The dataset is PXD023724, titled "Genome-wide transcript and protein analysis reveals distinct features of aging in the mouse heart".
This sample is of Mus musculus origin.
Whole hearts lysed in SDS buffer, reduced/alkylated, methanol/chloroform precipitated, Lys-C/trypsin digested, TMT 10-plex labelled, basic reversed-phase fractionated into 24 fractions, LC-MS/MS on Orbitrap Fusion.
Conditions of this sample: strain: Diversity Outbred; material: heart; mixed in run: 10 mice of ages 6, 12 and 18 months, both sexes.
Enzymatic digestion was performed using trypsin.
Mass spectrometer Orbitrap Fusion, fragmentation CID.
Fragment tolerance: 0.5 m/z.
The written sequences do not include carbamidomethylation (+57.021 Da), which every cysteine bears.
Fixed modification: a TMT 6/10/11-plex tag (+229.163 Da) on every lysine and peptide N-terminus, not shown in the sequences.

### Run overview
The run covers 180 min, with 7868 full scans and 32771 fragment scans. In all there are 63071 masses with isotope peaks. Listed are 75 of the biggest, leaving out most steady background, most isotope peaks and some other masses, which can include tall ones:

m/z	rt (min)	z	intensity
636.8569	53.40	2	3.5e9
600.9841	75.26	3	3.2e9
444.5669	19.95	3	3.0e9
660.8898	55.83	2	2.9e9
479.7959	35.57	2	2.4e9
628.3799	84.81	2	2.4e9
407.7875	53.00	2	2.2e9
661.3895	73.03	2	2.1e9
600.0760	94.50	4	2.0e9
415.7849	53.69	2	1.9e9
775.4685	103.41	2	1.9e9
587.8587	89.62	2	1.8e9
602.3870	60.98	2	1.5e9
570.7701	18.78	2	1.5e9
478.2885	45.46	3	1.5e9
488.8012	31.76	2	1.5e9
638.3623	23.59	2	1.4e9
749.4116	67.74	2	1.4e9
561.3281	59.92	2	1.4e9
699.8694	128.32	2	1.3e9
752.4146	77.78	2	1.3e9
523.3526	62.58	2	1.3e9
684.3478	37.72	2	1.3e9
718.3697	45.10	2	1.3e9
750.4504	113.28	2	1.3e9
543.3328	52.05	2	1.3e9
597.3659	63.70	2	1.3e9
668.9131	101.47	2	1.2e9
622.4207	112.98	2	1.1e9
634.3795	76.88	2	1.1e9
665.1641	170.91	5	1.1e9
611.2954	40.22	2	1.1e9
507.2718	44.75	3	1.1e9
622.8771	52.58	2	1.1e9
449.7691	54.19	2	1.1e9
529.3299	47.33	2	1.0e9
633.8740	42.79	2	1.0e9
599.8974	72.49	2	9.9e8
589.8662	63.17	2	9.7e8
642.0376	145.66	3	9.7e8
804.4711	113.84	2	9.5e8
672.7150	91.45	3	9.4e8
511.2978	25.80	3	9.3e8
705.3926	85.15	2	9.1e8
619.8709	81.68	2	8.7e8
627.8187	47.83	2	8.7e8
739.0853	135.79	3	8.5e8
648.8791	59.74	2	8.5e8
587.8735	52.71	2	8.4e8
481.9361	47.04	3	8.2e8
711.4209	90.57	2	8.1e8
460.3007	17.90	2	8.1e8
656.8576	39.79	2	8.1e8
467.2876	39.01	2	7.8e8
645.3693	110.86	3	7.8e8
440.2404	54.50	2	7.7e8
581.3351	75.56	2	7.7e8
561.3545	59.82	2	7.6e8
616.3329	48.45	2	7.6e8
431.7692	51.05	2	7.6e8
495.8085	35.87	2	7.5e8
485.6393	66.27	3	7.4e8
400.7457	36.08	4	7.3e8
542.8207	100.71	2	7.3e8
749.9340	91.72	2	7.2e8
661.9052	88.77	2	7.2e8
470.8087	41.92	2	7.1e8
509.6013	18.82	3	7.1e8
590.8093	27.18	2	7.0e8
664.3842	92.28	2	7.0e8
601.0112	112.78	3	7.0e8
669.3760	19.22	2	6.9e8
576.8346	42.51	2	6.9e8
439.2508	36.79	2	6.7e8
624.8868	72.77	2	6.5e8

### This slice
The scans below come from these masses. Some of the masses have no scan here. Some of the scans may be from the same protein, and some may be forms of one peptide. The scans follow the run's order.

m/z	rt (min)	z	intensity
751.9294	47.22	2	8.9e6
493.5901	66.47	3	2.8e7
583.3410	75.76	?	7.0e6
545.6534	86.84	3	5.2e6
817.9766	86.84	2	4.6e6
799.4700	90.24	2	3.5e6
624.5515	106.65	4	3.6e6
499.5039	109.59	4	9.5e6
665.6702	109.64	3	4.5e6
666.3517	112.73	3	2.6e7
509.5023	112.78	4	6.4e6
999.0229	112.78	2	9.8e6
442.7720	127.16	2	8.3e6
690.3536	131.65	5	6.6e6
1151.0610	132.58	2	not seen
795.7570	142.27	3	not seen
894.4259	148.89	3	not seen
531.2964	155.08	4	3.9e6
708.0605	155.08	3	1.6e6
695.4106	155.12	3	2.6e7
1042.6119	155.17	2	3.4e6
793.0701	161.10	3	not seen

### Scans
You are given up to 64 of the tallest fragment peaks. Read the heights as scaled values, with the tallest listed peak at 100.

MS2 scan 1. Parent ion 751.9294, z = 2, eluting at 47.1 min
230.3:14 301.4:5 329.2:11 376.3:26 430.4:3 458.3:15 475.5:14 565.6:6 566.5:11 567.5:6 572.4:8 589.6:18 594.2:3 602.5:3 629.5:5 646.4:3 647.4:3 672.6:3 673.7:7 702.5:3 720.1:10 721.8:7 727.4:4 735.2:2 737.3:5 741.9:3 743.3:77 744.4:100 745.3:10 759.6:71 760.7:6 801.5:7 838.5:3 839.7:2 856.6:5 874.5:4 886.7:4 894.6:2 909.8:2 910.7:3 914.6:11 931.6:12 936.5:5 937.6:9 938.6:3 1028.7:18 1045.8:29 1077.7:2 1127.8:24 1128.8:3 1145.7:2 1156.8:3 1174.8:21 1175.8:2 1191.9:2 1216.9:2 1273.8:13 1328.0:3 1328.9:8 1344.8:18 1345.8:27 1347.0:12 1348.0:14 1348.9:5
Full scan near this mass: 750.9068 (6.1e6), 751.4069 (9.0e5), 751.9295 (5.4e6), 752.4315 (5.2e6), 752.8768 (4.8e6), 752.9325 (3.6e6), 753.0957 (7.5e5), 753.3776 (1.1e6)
Assignments: a1 = 301.4, b1 = 329.2, y1 = 376.3, a2 = 430.4, b2 = 458.3, y2 = 475.5, b3 = 572.4, y3 = 589.6, b4 = 629.5, y4 = 702.5, b5-NH3 = 727.4, precursor-H2O++ = 743.3, b5 = 744.4, b5 iso1 = 745.3, y5 = 759.6, y5 iso1 = 760.7, b6 = 801.5, y6-H2O = 856.6, y6 = 874.5, b7 = 914.6, y7 = 931.6, b8 = 1028.7, y8 = 1045.8, b9 = 1127.8, b9 iso1 = 1128.8, y9-H2O = 1156.8, y9 = 1174.8, y9 iso1 = 1175.8
Best hit: VENGDGINVK, 50%; VENGDGLNVK, 50%
These differ only by I and L, which have the same mass.

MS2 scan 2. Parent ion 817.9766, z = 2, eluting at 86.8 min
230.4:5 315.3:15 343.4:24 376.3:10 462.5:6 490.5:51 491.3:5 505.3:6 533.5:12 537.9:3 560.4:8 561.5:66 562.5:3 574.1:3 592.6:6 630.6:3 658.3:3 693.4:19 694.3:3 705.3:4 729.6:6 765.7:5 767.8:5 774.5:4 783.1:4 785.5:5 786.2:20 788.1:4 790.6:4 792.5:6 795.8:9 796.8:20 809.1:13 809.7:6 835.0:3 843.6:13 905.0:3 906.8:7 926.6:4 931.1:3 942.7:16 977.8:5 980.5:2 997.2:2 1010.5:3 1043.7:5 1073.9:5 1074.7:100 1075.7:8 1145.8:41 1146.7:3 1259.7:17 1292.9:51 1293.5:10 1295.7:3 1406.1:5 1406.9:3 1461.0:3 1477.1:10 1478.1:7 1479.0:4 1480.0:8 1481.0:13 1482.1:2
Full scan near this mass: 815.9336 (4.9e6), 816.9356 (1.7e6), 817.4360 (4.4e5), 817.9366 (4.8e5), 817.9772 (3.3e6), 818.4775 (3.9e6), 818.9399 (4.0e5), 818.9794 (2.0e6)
Assignments: a1 = 315.3, b1 = 343.4, y1 = 376.3, a2 = 462.5, b2 = 490.5, b2 iso1 = 491.3, y2 = 505.3, a3 = 533.5, y8++ = 537.9, b3 = 561.5, b3 iso1 = 562.5, y3 = 592.6, a4 = 630.6, y4 = 693.4, y4 iso1 = 694.3, b5 = 729.6, y5-H2O = 774.5, y5 = 792.5, precursor-H2O++ = 809.1, b6 = 843.6, y6 = 906.8, b7 = 942.7, y7 = 977.8, b8 = 1043.7, y8 = 1074.7, y8 iso1 = 1075.7, y9 = 1145.8, y9 iso1 = 1146.7, b10 = 1259.7, y10 = 1292.9
Best hit: IFAPANVTSEK, 99%

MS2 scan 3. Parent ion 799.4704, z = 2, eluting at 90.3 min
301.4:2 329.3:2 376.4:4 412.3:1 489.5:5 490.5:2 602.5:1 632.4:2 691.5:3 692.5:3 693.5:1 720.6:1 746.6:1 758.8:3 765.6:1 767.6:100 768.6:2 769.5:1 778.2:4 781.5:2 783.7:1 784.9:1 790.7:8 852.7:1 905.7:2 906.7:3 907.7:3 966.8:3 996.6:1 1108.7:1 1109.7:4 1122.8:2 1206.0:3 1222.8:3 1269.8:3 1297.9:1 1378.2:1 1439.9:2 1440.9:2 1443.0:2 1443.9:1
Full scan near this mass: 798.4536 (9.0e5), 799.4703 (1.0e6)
Assignments: a1 = 301.4, b1 = 329.3, y1 = 376.4, y2 = 489.5, y2 iso1 = 490.5, y3 = 602.5, y4 = 765.6, precursor-H2O++ = 790.7, y6 = 966.8, b7 = 996.6, b8 = 1109.7, b9 = 1222.8, y9 = 1269.8
Best hit: VM(ox)GVNSYILK, 99%

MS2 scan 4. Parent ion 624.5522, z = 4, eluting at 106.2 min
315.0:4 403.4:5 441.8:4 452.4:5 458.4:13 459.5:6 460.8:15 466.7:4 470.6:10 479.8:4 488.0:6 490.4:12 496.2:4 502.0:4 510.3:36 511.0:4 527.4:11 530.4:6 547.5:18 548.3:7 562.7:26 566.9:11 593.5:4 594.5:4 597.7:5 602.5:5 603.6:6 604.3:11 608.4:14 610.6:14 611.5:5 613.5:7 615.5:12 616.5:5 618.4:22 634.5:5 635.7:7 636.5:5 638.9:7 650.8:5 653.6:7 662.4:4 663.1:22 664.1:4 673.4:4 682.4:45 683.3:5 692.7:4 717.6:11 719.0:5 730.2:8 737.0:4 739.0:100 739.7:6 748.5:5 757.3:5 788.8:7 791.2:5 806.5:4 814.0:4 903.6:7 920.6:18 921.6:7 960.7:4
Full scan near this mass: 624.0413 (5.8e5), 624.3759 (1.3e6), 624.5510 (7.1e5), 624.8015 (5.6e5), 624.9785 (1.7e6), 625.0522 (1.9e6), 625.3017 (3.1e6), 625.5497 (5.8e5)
Assignments: b2 = 458.4, b6++ = 460.8, y4 = 496.2, b7++ = 510.3, b8++ = 566.9, y11++ or b9++ = 610.6, y13++ = 682.4, y14++ = 739.0, b5 = 806.5, b6 = 920.6, b6 iso1 = 921.6
Best hit: DLYANNVLSGGTTMYP(ox)GIADR with a sodium ion in place of a proton (+21.982 Da) (unlocalised), 45%; DLYANNVLSGGTTM(ox)YPGIADR with a sodium ion in place of a proton (+21.982 Da) (unlocalised), 40%
The peaks do not settle the modification site.

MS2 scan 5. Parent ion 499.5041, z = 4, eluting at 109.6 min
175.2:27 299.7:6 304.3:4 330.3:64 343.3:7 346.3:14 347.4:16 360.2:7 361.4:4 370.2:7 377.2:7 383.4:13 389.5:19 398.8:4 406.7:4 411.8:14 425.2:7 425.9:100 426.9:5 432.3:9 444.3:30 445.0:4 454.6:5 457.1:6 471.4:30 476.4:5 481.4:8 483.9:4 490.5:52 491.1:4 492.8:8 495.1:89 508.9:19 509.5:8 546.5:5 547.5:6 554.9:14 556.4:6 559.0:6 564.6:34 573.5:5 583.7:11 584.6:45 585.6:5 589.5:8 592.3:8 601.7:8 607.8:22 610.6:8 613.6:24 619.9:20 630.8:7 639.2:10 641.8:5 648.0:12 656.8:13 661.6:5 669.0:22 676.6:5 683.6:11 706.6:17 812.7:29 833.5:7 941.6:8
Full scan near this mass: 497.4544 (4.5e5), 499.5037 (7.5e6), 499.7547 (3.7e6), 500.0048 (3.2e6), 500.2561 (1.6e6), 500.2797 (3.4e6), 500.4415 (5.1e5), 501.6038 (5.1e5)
Assignments: y1 = 175.2, y2 = 304.3, y5++ = 330.3, b1 = 343.3, y3 = 432.3, b2 = 471.4, precursor-H2O++++ = 495.1, b8-H2O++ or y9-H2O++ = 583.7, b3 = 584.6, b3 iso1 = 585.6, y10-H2O++ = 648.0, y10++ = 656.8, b9++ = 669.0, b4 = 683.6, y11++ = 706.6, b5 = 812.7, b6 = 941.6
Best hit: IQLVEEELDRAQER and a calcium ion in place of two protons (+37.947 Da), position not fixed by the fragments, 90%

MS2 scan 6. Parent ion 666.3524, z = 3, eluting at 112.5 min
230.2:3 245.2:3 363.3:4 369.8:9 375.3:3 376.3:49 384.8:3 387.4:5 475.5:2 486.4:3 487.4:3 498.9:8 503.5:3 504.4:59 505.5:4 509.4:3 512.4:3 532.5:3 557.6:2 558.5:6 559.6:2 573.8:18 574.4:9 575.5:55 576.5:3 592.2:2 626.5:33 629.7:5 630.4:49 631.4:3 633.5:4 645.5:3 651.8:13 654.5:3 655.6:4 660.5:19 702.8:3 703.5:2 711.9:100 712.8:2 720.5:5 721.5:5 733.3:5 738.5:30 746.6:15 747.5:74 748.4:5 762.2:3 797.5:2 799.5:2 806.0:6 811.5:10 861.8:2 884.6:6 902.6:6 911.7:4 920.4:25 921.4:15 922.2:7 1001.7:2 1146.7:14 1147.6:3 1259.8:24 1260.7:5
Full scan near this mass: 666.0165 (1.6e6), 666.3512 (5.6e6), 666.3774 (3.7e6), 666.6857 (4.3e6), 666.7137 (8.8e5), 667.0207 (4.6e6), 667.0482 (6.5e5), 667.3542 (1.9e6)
Assignments: y4++ = 369.8, y1 = 376.3, y2-H2O = 486.4, y2 = 504.4, y2 iso1 = 505.5, b7++ = 509.4, y3-NH3 = 558.5, y3-NH3 iso1 = 559.6, b8++ = 573.8, y3 = 575.5, y3 iso1 = 576.5, b9++ = 630.4, b4 = 660.5, b10++ = 711.9, y4-H2O = 720.5, y4-NH3 = 721.5, y4 = 738.5, b11++ = 747.5, b12++ = 811.5, b6 = 902.6, b8 = 1146.7, b8 iso1 = 1147.6, b9 = 1259.8, b9 iso1 = 1260.7
Best hit: SIDDLEDELYAQK, 99%

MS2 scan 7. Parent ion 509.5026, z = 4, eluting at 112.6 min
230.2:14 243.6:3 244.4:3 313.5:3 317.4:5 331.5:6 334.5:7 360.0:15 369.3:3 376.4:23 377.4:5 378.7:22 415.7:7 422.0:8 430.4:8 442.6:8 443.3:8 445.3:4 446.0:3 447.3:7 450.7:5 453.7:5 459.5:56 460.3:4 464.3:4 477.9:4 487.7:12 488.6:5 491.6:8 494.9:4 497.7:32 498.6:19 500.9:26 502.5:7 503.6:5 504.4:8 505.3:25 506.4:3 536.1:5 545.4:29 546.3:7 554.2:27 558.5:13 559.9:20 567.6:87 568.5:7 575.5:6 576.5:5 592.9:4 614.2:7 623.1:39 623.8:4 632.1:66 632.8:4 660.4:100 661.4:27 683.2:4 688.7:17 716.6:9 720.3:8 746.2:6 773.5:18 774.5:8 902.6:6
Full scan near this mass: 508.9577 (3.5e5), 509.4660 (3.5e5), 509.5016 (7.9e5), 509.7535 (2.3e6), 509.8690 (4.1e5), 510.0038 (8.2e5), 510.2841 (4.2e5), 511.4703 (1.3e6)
Against scan 6, the neutral mass is about 37.95 Da heavier. Recurring here: scan 6's b4, b6, y1, y2 and y3.
Assignments: b1 = 317.4, y1 = 376.4, y1 iso1 = 377.4, b2 = 430.4, y2 = 504.4, precursor-H2O++++ = 505.3, b3 = 545.4, b3 iso1 = 546.3, y7-H2O++ or y3-NH3 = 558.5, y7++ = 567.6, y3 = 575.5, y8-H2O++ = 623.1, y8++ = 632.1, b4 = 660.4, b4 iso1 = 661.4, y9++ = 688.7, b5 = 773.5, b5 iso1 = 774.5, b6 = 902.6
Best hit: SIDDLEDELYAQK with a calcium ion in place of two protons (+37.947 Da) (unlocalised), 90%

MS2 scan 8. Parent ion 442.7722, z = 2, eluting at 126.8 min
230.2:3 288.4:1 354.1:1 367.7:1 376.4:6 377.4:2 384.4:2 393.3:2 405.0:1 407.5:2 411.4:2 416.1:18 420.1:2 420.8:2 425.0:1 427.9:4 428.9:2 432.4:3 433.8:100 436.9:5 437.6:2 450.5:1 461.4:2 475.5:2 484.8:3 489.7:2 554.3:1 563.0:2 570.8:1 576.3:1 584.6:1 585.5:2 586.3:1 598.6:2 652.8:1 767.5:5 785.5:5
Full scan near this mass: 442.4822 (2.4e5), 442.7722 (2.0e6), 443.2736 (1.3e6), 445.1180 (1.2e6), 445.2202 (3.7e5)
Assignments: -
Best hit: unassigned

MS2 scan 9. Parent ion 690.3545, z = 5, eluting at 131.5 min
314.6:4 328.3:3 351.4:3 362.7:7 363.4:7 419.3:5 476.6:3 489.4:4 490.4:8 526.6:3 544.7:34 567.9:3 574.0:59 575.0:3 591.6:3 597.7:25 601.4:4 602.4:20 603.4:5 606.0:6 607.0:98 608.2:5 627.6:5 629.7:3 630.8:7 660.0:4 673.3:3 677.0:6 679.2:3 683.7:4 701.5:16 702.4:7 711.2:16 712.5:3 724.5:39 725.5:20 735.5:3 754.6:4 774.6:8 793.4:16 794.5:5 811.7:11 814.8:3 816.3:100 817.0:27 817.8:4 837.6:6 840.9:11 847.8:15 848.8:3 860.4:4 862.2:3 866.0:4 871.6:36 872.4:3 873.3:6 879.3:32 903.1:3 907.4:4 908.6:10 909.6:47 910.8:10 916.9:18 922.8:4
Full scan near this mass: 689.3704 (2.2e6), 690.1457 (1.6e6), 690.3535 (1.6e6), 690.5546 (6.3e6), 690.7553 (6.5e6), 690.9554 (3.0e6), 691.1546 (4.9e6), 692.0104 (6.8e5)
Assignments: -
Best hit: no peptide assigned

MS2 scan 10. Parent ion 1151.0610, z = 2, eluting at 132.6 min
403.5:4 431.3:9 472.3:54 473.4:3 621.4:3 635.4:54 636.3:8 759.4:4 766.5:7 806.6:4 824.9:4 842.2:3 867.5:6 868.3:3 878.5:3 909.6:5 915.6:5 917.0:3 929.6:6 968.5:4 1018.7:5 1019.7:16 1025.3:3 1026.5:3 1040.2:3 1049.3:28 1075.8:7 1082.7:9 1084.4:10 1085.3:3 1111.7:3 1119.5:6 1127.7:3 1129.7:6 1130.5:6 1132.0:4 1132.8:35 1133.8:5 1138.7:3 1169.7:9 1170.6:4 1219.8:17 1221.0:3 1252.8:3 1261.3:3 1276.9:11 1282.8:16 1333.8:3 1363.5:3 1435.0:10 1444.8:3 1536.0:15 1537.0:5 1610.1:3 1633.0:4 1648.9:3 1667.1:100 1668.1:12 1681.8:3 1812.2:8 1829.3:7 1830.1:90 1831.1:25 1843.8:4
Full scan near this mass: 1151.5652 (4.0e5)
Assignments: y5 = 472.3, y5 iso1 = 473.4, b3 = 621.4, y6 = 635.4, y6 iso1 = 636.3, y7 = 766.5, b5 = 806.6, y8 = 867.5, y8 iso1 = 868.3, b7 = 1019.7, y11 = 1082.7, b8 = 1132.8, b8 iso1 = 1133.8, y12 = 1169.7, y12 iso1 = 1170.6, b9 = 1219.8, b9 iso1 = 1221.0, b10 = 1276.9, y13 = 1282.8, b11 = 1333.8, b12 = 1435.0, b13 = 1536.0, b13 iso1 = 1537.0, b14 = 1667.1, b14 iso1 = 1668.1, b15-H2O = 1812.2, b15 = 1830.1, b15 iso1 = 1831.1
Best hit: DLYANNVLSGGTTMYPGIAD, 99%

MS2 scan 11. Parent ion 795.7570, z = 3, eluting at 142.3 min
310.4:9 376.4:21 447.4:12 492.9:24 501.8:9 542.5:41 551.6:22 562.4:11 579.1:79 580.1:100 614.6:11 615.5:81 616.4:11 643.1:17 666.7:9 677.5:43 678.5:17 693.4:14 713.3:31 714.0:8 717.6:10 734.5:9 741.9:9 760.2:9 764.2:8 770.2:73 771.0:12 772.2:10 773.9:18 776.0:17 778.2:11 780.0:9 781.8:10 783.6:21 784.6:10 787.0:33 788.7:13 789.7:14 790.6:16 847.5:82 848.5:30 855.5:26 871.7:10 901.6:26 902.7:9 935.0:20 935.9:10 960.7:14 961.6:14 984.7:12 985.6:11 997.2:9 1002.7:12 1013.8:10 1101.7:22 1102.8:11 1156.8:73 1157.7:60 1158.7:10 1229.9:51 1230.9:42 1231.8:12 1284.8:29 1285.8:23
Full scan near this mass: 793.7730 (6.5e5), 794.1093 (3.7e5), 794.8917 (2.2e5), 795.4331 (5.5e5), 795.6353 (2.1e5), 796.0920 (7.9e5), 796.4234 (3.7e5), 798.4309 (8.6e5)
Assignments: y5 = 447.4, y6 = 562.4, y12++ = 579.1, b9++ = 580.1, y13++ = 614.6, b10++ = 615.5, y14++ = 643.1, y7 = 677.5, y7 iso1 = 678.5, b12++ = 713.3, b4 = 717.6, b13++ = 770.2, y8 or y17-H2O++ = 790.6, y9 = 847.5, y9 iso1 = 848.5, b6 = 901.6, b6 iso1 = 902.7, y10 = 960.7, b7-H2O = 984.7, b7 = 1002.7, b18++ = 1013.8, b8 = 1101.7, b8 iso1 = 1102.8, y12 = 1156.8, y12 iso1 = 1157.7, b10 = 1229.9, b10 iso1 = 1230.9, y14 = 1284.8, y14 iso1 = 1285.8
Best hit: IMDQAITVGAPVIGLN(deam)DSGGAR, 95%

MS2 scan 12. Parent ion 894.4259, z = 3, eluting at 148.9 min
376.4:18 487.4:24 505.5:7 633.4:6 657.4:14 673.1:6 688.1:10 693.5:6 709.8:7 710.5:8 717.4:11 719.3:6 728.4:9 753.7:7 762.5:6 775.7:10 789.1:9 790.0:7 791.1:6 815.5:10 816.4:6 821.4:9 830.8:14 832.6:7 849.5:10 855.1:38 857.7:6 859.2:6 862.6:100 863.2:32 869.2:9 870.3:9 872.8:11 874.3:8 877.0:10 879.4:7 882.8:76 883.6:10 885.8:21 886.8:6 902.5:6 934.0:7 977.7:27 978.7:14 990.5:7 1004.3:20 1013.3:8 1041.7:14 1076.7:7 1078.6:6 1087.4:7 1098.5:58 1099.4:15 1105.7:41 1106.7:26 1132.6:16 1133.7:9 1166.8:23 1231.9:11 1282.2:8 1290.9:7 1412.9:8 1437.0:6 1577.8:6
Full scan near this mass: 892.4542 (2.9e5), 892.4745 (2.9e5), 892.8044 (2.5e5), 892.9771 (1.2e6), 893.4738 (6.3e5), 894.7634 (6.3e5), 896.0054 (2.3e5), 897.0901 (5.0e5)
Assignments: y4 or b2 = 487.4, y6 = 657.4, y13-H2O++ = 688.1, y7-H2O = 710.5, b4 = 717.4, y7 = 728.4, b11++ = 775.7, y15++ = 789.1, y8 = 815.5, y8 iso1 = 816.4, b15++ or b6 = 977.7, b16-H2O++ = 1004.3, b16++ = 1013.3, b17++ = 1041.7, y20++ or b18++ = 1098.5, b7 = 1105.7, b7 iso1 = 1106.7, y11 = 1132.6, y11 iso1 = 1133.7, b19++ = 1166.8, b10 = 1437.0
Best hit: CPETLFQPSFIGMESAGIHETT, 99%

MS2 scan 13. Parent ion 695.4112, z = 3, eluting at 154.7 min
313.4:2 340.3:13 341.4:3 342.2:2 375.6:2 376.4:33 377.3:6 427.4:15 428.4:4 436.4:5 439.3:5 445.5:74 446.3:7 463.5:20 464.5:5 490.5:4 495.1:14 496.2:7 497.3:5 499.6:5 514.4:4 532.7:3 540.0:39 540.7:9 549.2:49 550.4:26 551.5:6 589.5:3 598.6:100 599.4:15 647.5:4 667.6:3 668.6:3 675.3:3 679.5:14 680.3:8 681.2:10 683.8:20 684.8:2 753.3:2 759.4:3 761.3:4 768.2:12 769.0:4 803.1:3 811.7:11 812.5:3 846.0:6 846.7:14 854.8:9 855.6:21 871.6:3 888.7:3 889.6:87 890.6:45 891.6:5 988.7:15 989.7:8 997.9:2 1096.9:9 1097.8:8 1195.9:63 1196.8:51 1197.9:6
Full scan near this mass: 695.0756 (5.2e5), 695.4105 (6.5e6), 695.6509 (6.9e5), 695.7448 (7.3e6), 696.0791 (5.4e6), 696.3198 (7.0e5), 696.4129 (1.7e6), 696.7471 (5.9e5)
Assignments: y4++ = 340.3, y1 = 376.4, y1 iso1 = 377.3, y6++ = 445.5, y2 = 463.5, y2 iso1 = 464.5, y7++ = 495.1, b8-H2O++ = 540.0, b8++ = 549.2, y3 = 550.4, y3 iso1 = 551.5, b9-H2O++ = 589.5, b9++ = 598.6, y4 = 679.5, y4 iso1 = 680.3, b12++ = 768.2, b13++ = 811.7, y6 = 889.6, y6 iso1 = 890.6, y7 = 988.7, y7 iso1 = 989.7, b9 = 1195.9, b9 iso1 = 1196.8
Best hit: LVPELDTVVPLESSK, 99%

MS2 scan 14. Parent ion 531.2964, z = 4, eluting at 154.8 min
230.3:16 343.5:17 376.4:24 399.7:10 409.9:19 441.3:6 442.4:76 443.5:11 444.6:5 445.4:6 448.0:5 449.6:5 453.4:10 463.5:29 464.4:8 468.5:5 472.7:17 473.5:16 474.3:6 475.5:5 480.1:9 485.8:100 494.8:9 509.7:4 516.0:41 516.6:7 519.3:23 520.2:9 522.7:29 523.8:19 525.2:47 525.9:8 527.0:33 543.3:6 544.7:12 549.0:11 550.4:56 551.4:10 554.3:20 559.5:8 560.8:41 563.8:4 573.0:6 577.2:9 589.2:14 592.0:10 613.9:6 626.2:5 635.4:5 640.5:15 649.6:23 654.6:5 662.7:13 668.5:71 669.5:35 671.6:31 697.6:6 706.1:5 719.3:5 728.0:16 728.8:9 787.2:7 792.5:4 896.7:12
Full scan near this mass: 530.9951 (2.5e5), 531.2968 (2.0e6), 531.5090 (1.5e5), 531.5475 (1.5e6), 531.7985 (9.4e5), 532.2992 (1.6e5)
Compared with scan 13, this peptide measures about 37.94 Da heavier. Shared peaks include scan 13's b8++, y1, y2 and y3. Shifted by that mass, divided by the ion's charge: that scan's b12++ to 787.2.
Assignments: b1 = 343.5, y1 = 376.4, b2 = 442.4, b2 iso1 = 443.5, y2-H2O = 445.4, y2 = 463.5, y2 iso1 = 464.4, precursor-H2O++++ = 527.0, b8++ = 549.0, y3 = 550.4, y3 iso1 = 551.4, y9++ = 613.9, a4 = 640.5, b4 = 668.5, b4 iso1 = 669.5, y10++ = 671.6, y11++ = 728.0, b12++ = 787.2, y12++ = 792.5, b6 = 896.7
Best hit: LVPELDTVVPLESSK and a calcium ion in place of two protons (+37.947 Da), position not fixed by the fragments, 90%

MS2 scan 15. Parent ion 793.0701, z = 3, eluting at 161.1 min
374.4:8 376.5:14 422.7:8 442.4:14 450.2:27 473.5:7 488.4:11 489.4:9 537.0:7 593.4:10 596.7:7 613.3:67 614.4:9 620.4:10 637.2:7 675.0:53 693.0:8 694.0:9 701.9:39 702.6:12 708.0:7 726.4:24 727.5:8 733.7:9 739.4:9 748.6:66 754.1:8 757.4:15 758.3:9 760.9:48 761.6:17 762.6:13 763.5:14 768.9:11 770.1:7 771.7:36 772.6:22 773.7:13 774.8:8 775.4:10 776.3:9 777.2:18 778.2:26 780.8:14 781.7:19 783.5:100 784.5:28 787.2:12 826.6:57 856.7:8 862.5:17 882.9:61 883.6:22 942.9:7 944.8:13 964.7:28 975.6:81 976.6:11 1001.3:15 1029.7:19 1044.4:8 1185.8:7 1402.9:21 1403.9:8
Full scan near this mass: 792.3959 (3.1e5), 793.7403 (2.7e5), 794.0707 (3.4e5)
Assignments: y3 = 450.2, b9++ = 537.0, b10++ = 593.4, y4 = 613.3, y4 iso1 = 614.4, b11++ = 675.0, y11-H2O++ = 693.0, y11++ = 701.9, y5 = 726.4, y5 iso1 = 727.5, b12-H2O++ = 739.4, b12++ = 748.6, a6 = 763.5, y6 = 783.5, y6 iso1 = 784.5, precursor-H2O+++ = 787.2, b14++ = 826.6, b7 = 862.5, b15++ = 882.9, b16++ = 964.7, b8 = 975.6, b8 iso1 = 976.6, y8 = 1029.7, b10 = 1185.8, y11 = 1402.9, y11 iso1 = 1403.9
Best hit: QSGSTTALPLYFVGLYCDR, 99%

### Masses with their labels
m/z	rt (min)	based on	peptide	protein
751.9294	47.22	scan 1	VENGDGINVK (I or L uncertain)	Cfh
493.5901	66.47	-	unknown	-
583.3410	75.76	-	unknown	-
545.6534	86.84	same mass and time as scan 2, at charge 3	IFAPANVTSEK	Hsd17b10
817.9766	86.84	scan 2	IFAPANVTSEK	Hsd17b10
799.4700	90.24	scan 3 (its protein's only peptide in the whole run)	VM(ox)GVNSYILK	Uqcc1 (rests on one peptide)
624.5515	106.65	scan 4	DLYANNVLSGGTTMYP(ox)GIADR with a sodium ion in place of a proton (+21.982 Da); the site is not settled (site uncertain)	Acta2 (or a close relative)
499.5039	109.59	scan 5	IQLVEEELDRAQER with a calcium ion in place of two protons (+37.947 Da) (unlocalised)	Tpm1 (or a close relative)
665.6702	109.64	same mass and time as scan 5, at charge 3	IQLVEEELDRAQER with a calcium ion in place of two protons (+37.947 Da) (unlocalised)	Tpm1 (or a close relative)
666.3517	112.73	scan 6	SIDDLEDELYAQK	Tpm1
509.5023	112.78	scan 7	SIDDLEDELYAQK with a calcium ion in place of two protons (+37.947 Da); the site is not settled	Tpm1
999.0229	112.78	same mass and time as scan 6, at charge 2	SIDDLEDELYAQK	Tpm1
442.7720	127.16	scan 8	unknown	-
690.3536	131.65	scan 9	unknown	-
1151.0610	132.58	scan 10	DLYANNVLSGGTTMYPGIAD	Acta2 (or a close relative)
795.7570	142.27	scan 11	IMDQAITVGAPVIGLN(deam)DSGGAR	Pccb
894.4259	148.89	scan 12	CPETLFQPSFIGMESAGIHETT	Acta2 (or a close relative)
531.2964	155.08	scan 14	LVPELDTVVPLESSK with a calcium ion in place of two protons (+37.947 Da) (unlocalised)	Pccb
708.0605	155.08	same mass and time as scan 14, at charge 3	LVPELDTVVPLESSK, carrying a calcium ion in place of two protons (+37.947 Da) at an undetermined site	Pccb
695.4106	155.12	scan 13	LVPELDTVVPLESSK	Pccb
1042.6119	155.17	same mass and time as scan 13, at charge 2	LVPELDTVVPLESSK	Pccb
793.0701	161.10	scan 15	QSGSTTALPLYFVGLYCDR	Mrpl44

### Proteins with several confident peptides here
- Scans 4, 10 and 12: 3 peptides of Actin, aortic smooth muscle (Acta2, P62737). These scans cover residues 259-280 and 294-314 of its 377 residues. Each could also come from a close relative.
- Scans 5, 6 and 7: 2 peptides of Tropomyosin alpha-1 chain (Tpm1, P58771). These scans cover residues 92-105 and 252-264 of its 284 residues. 1 of the peptides could also come from a close relative.
- Scans 11, 13 and 14: 2 peptides of Propionyl-CoA carboxylase beta chain, mitochondrial (Pccb, Q99MN9). These scans cover residues 146-167 and 300-314 of its 541 residues.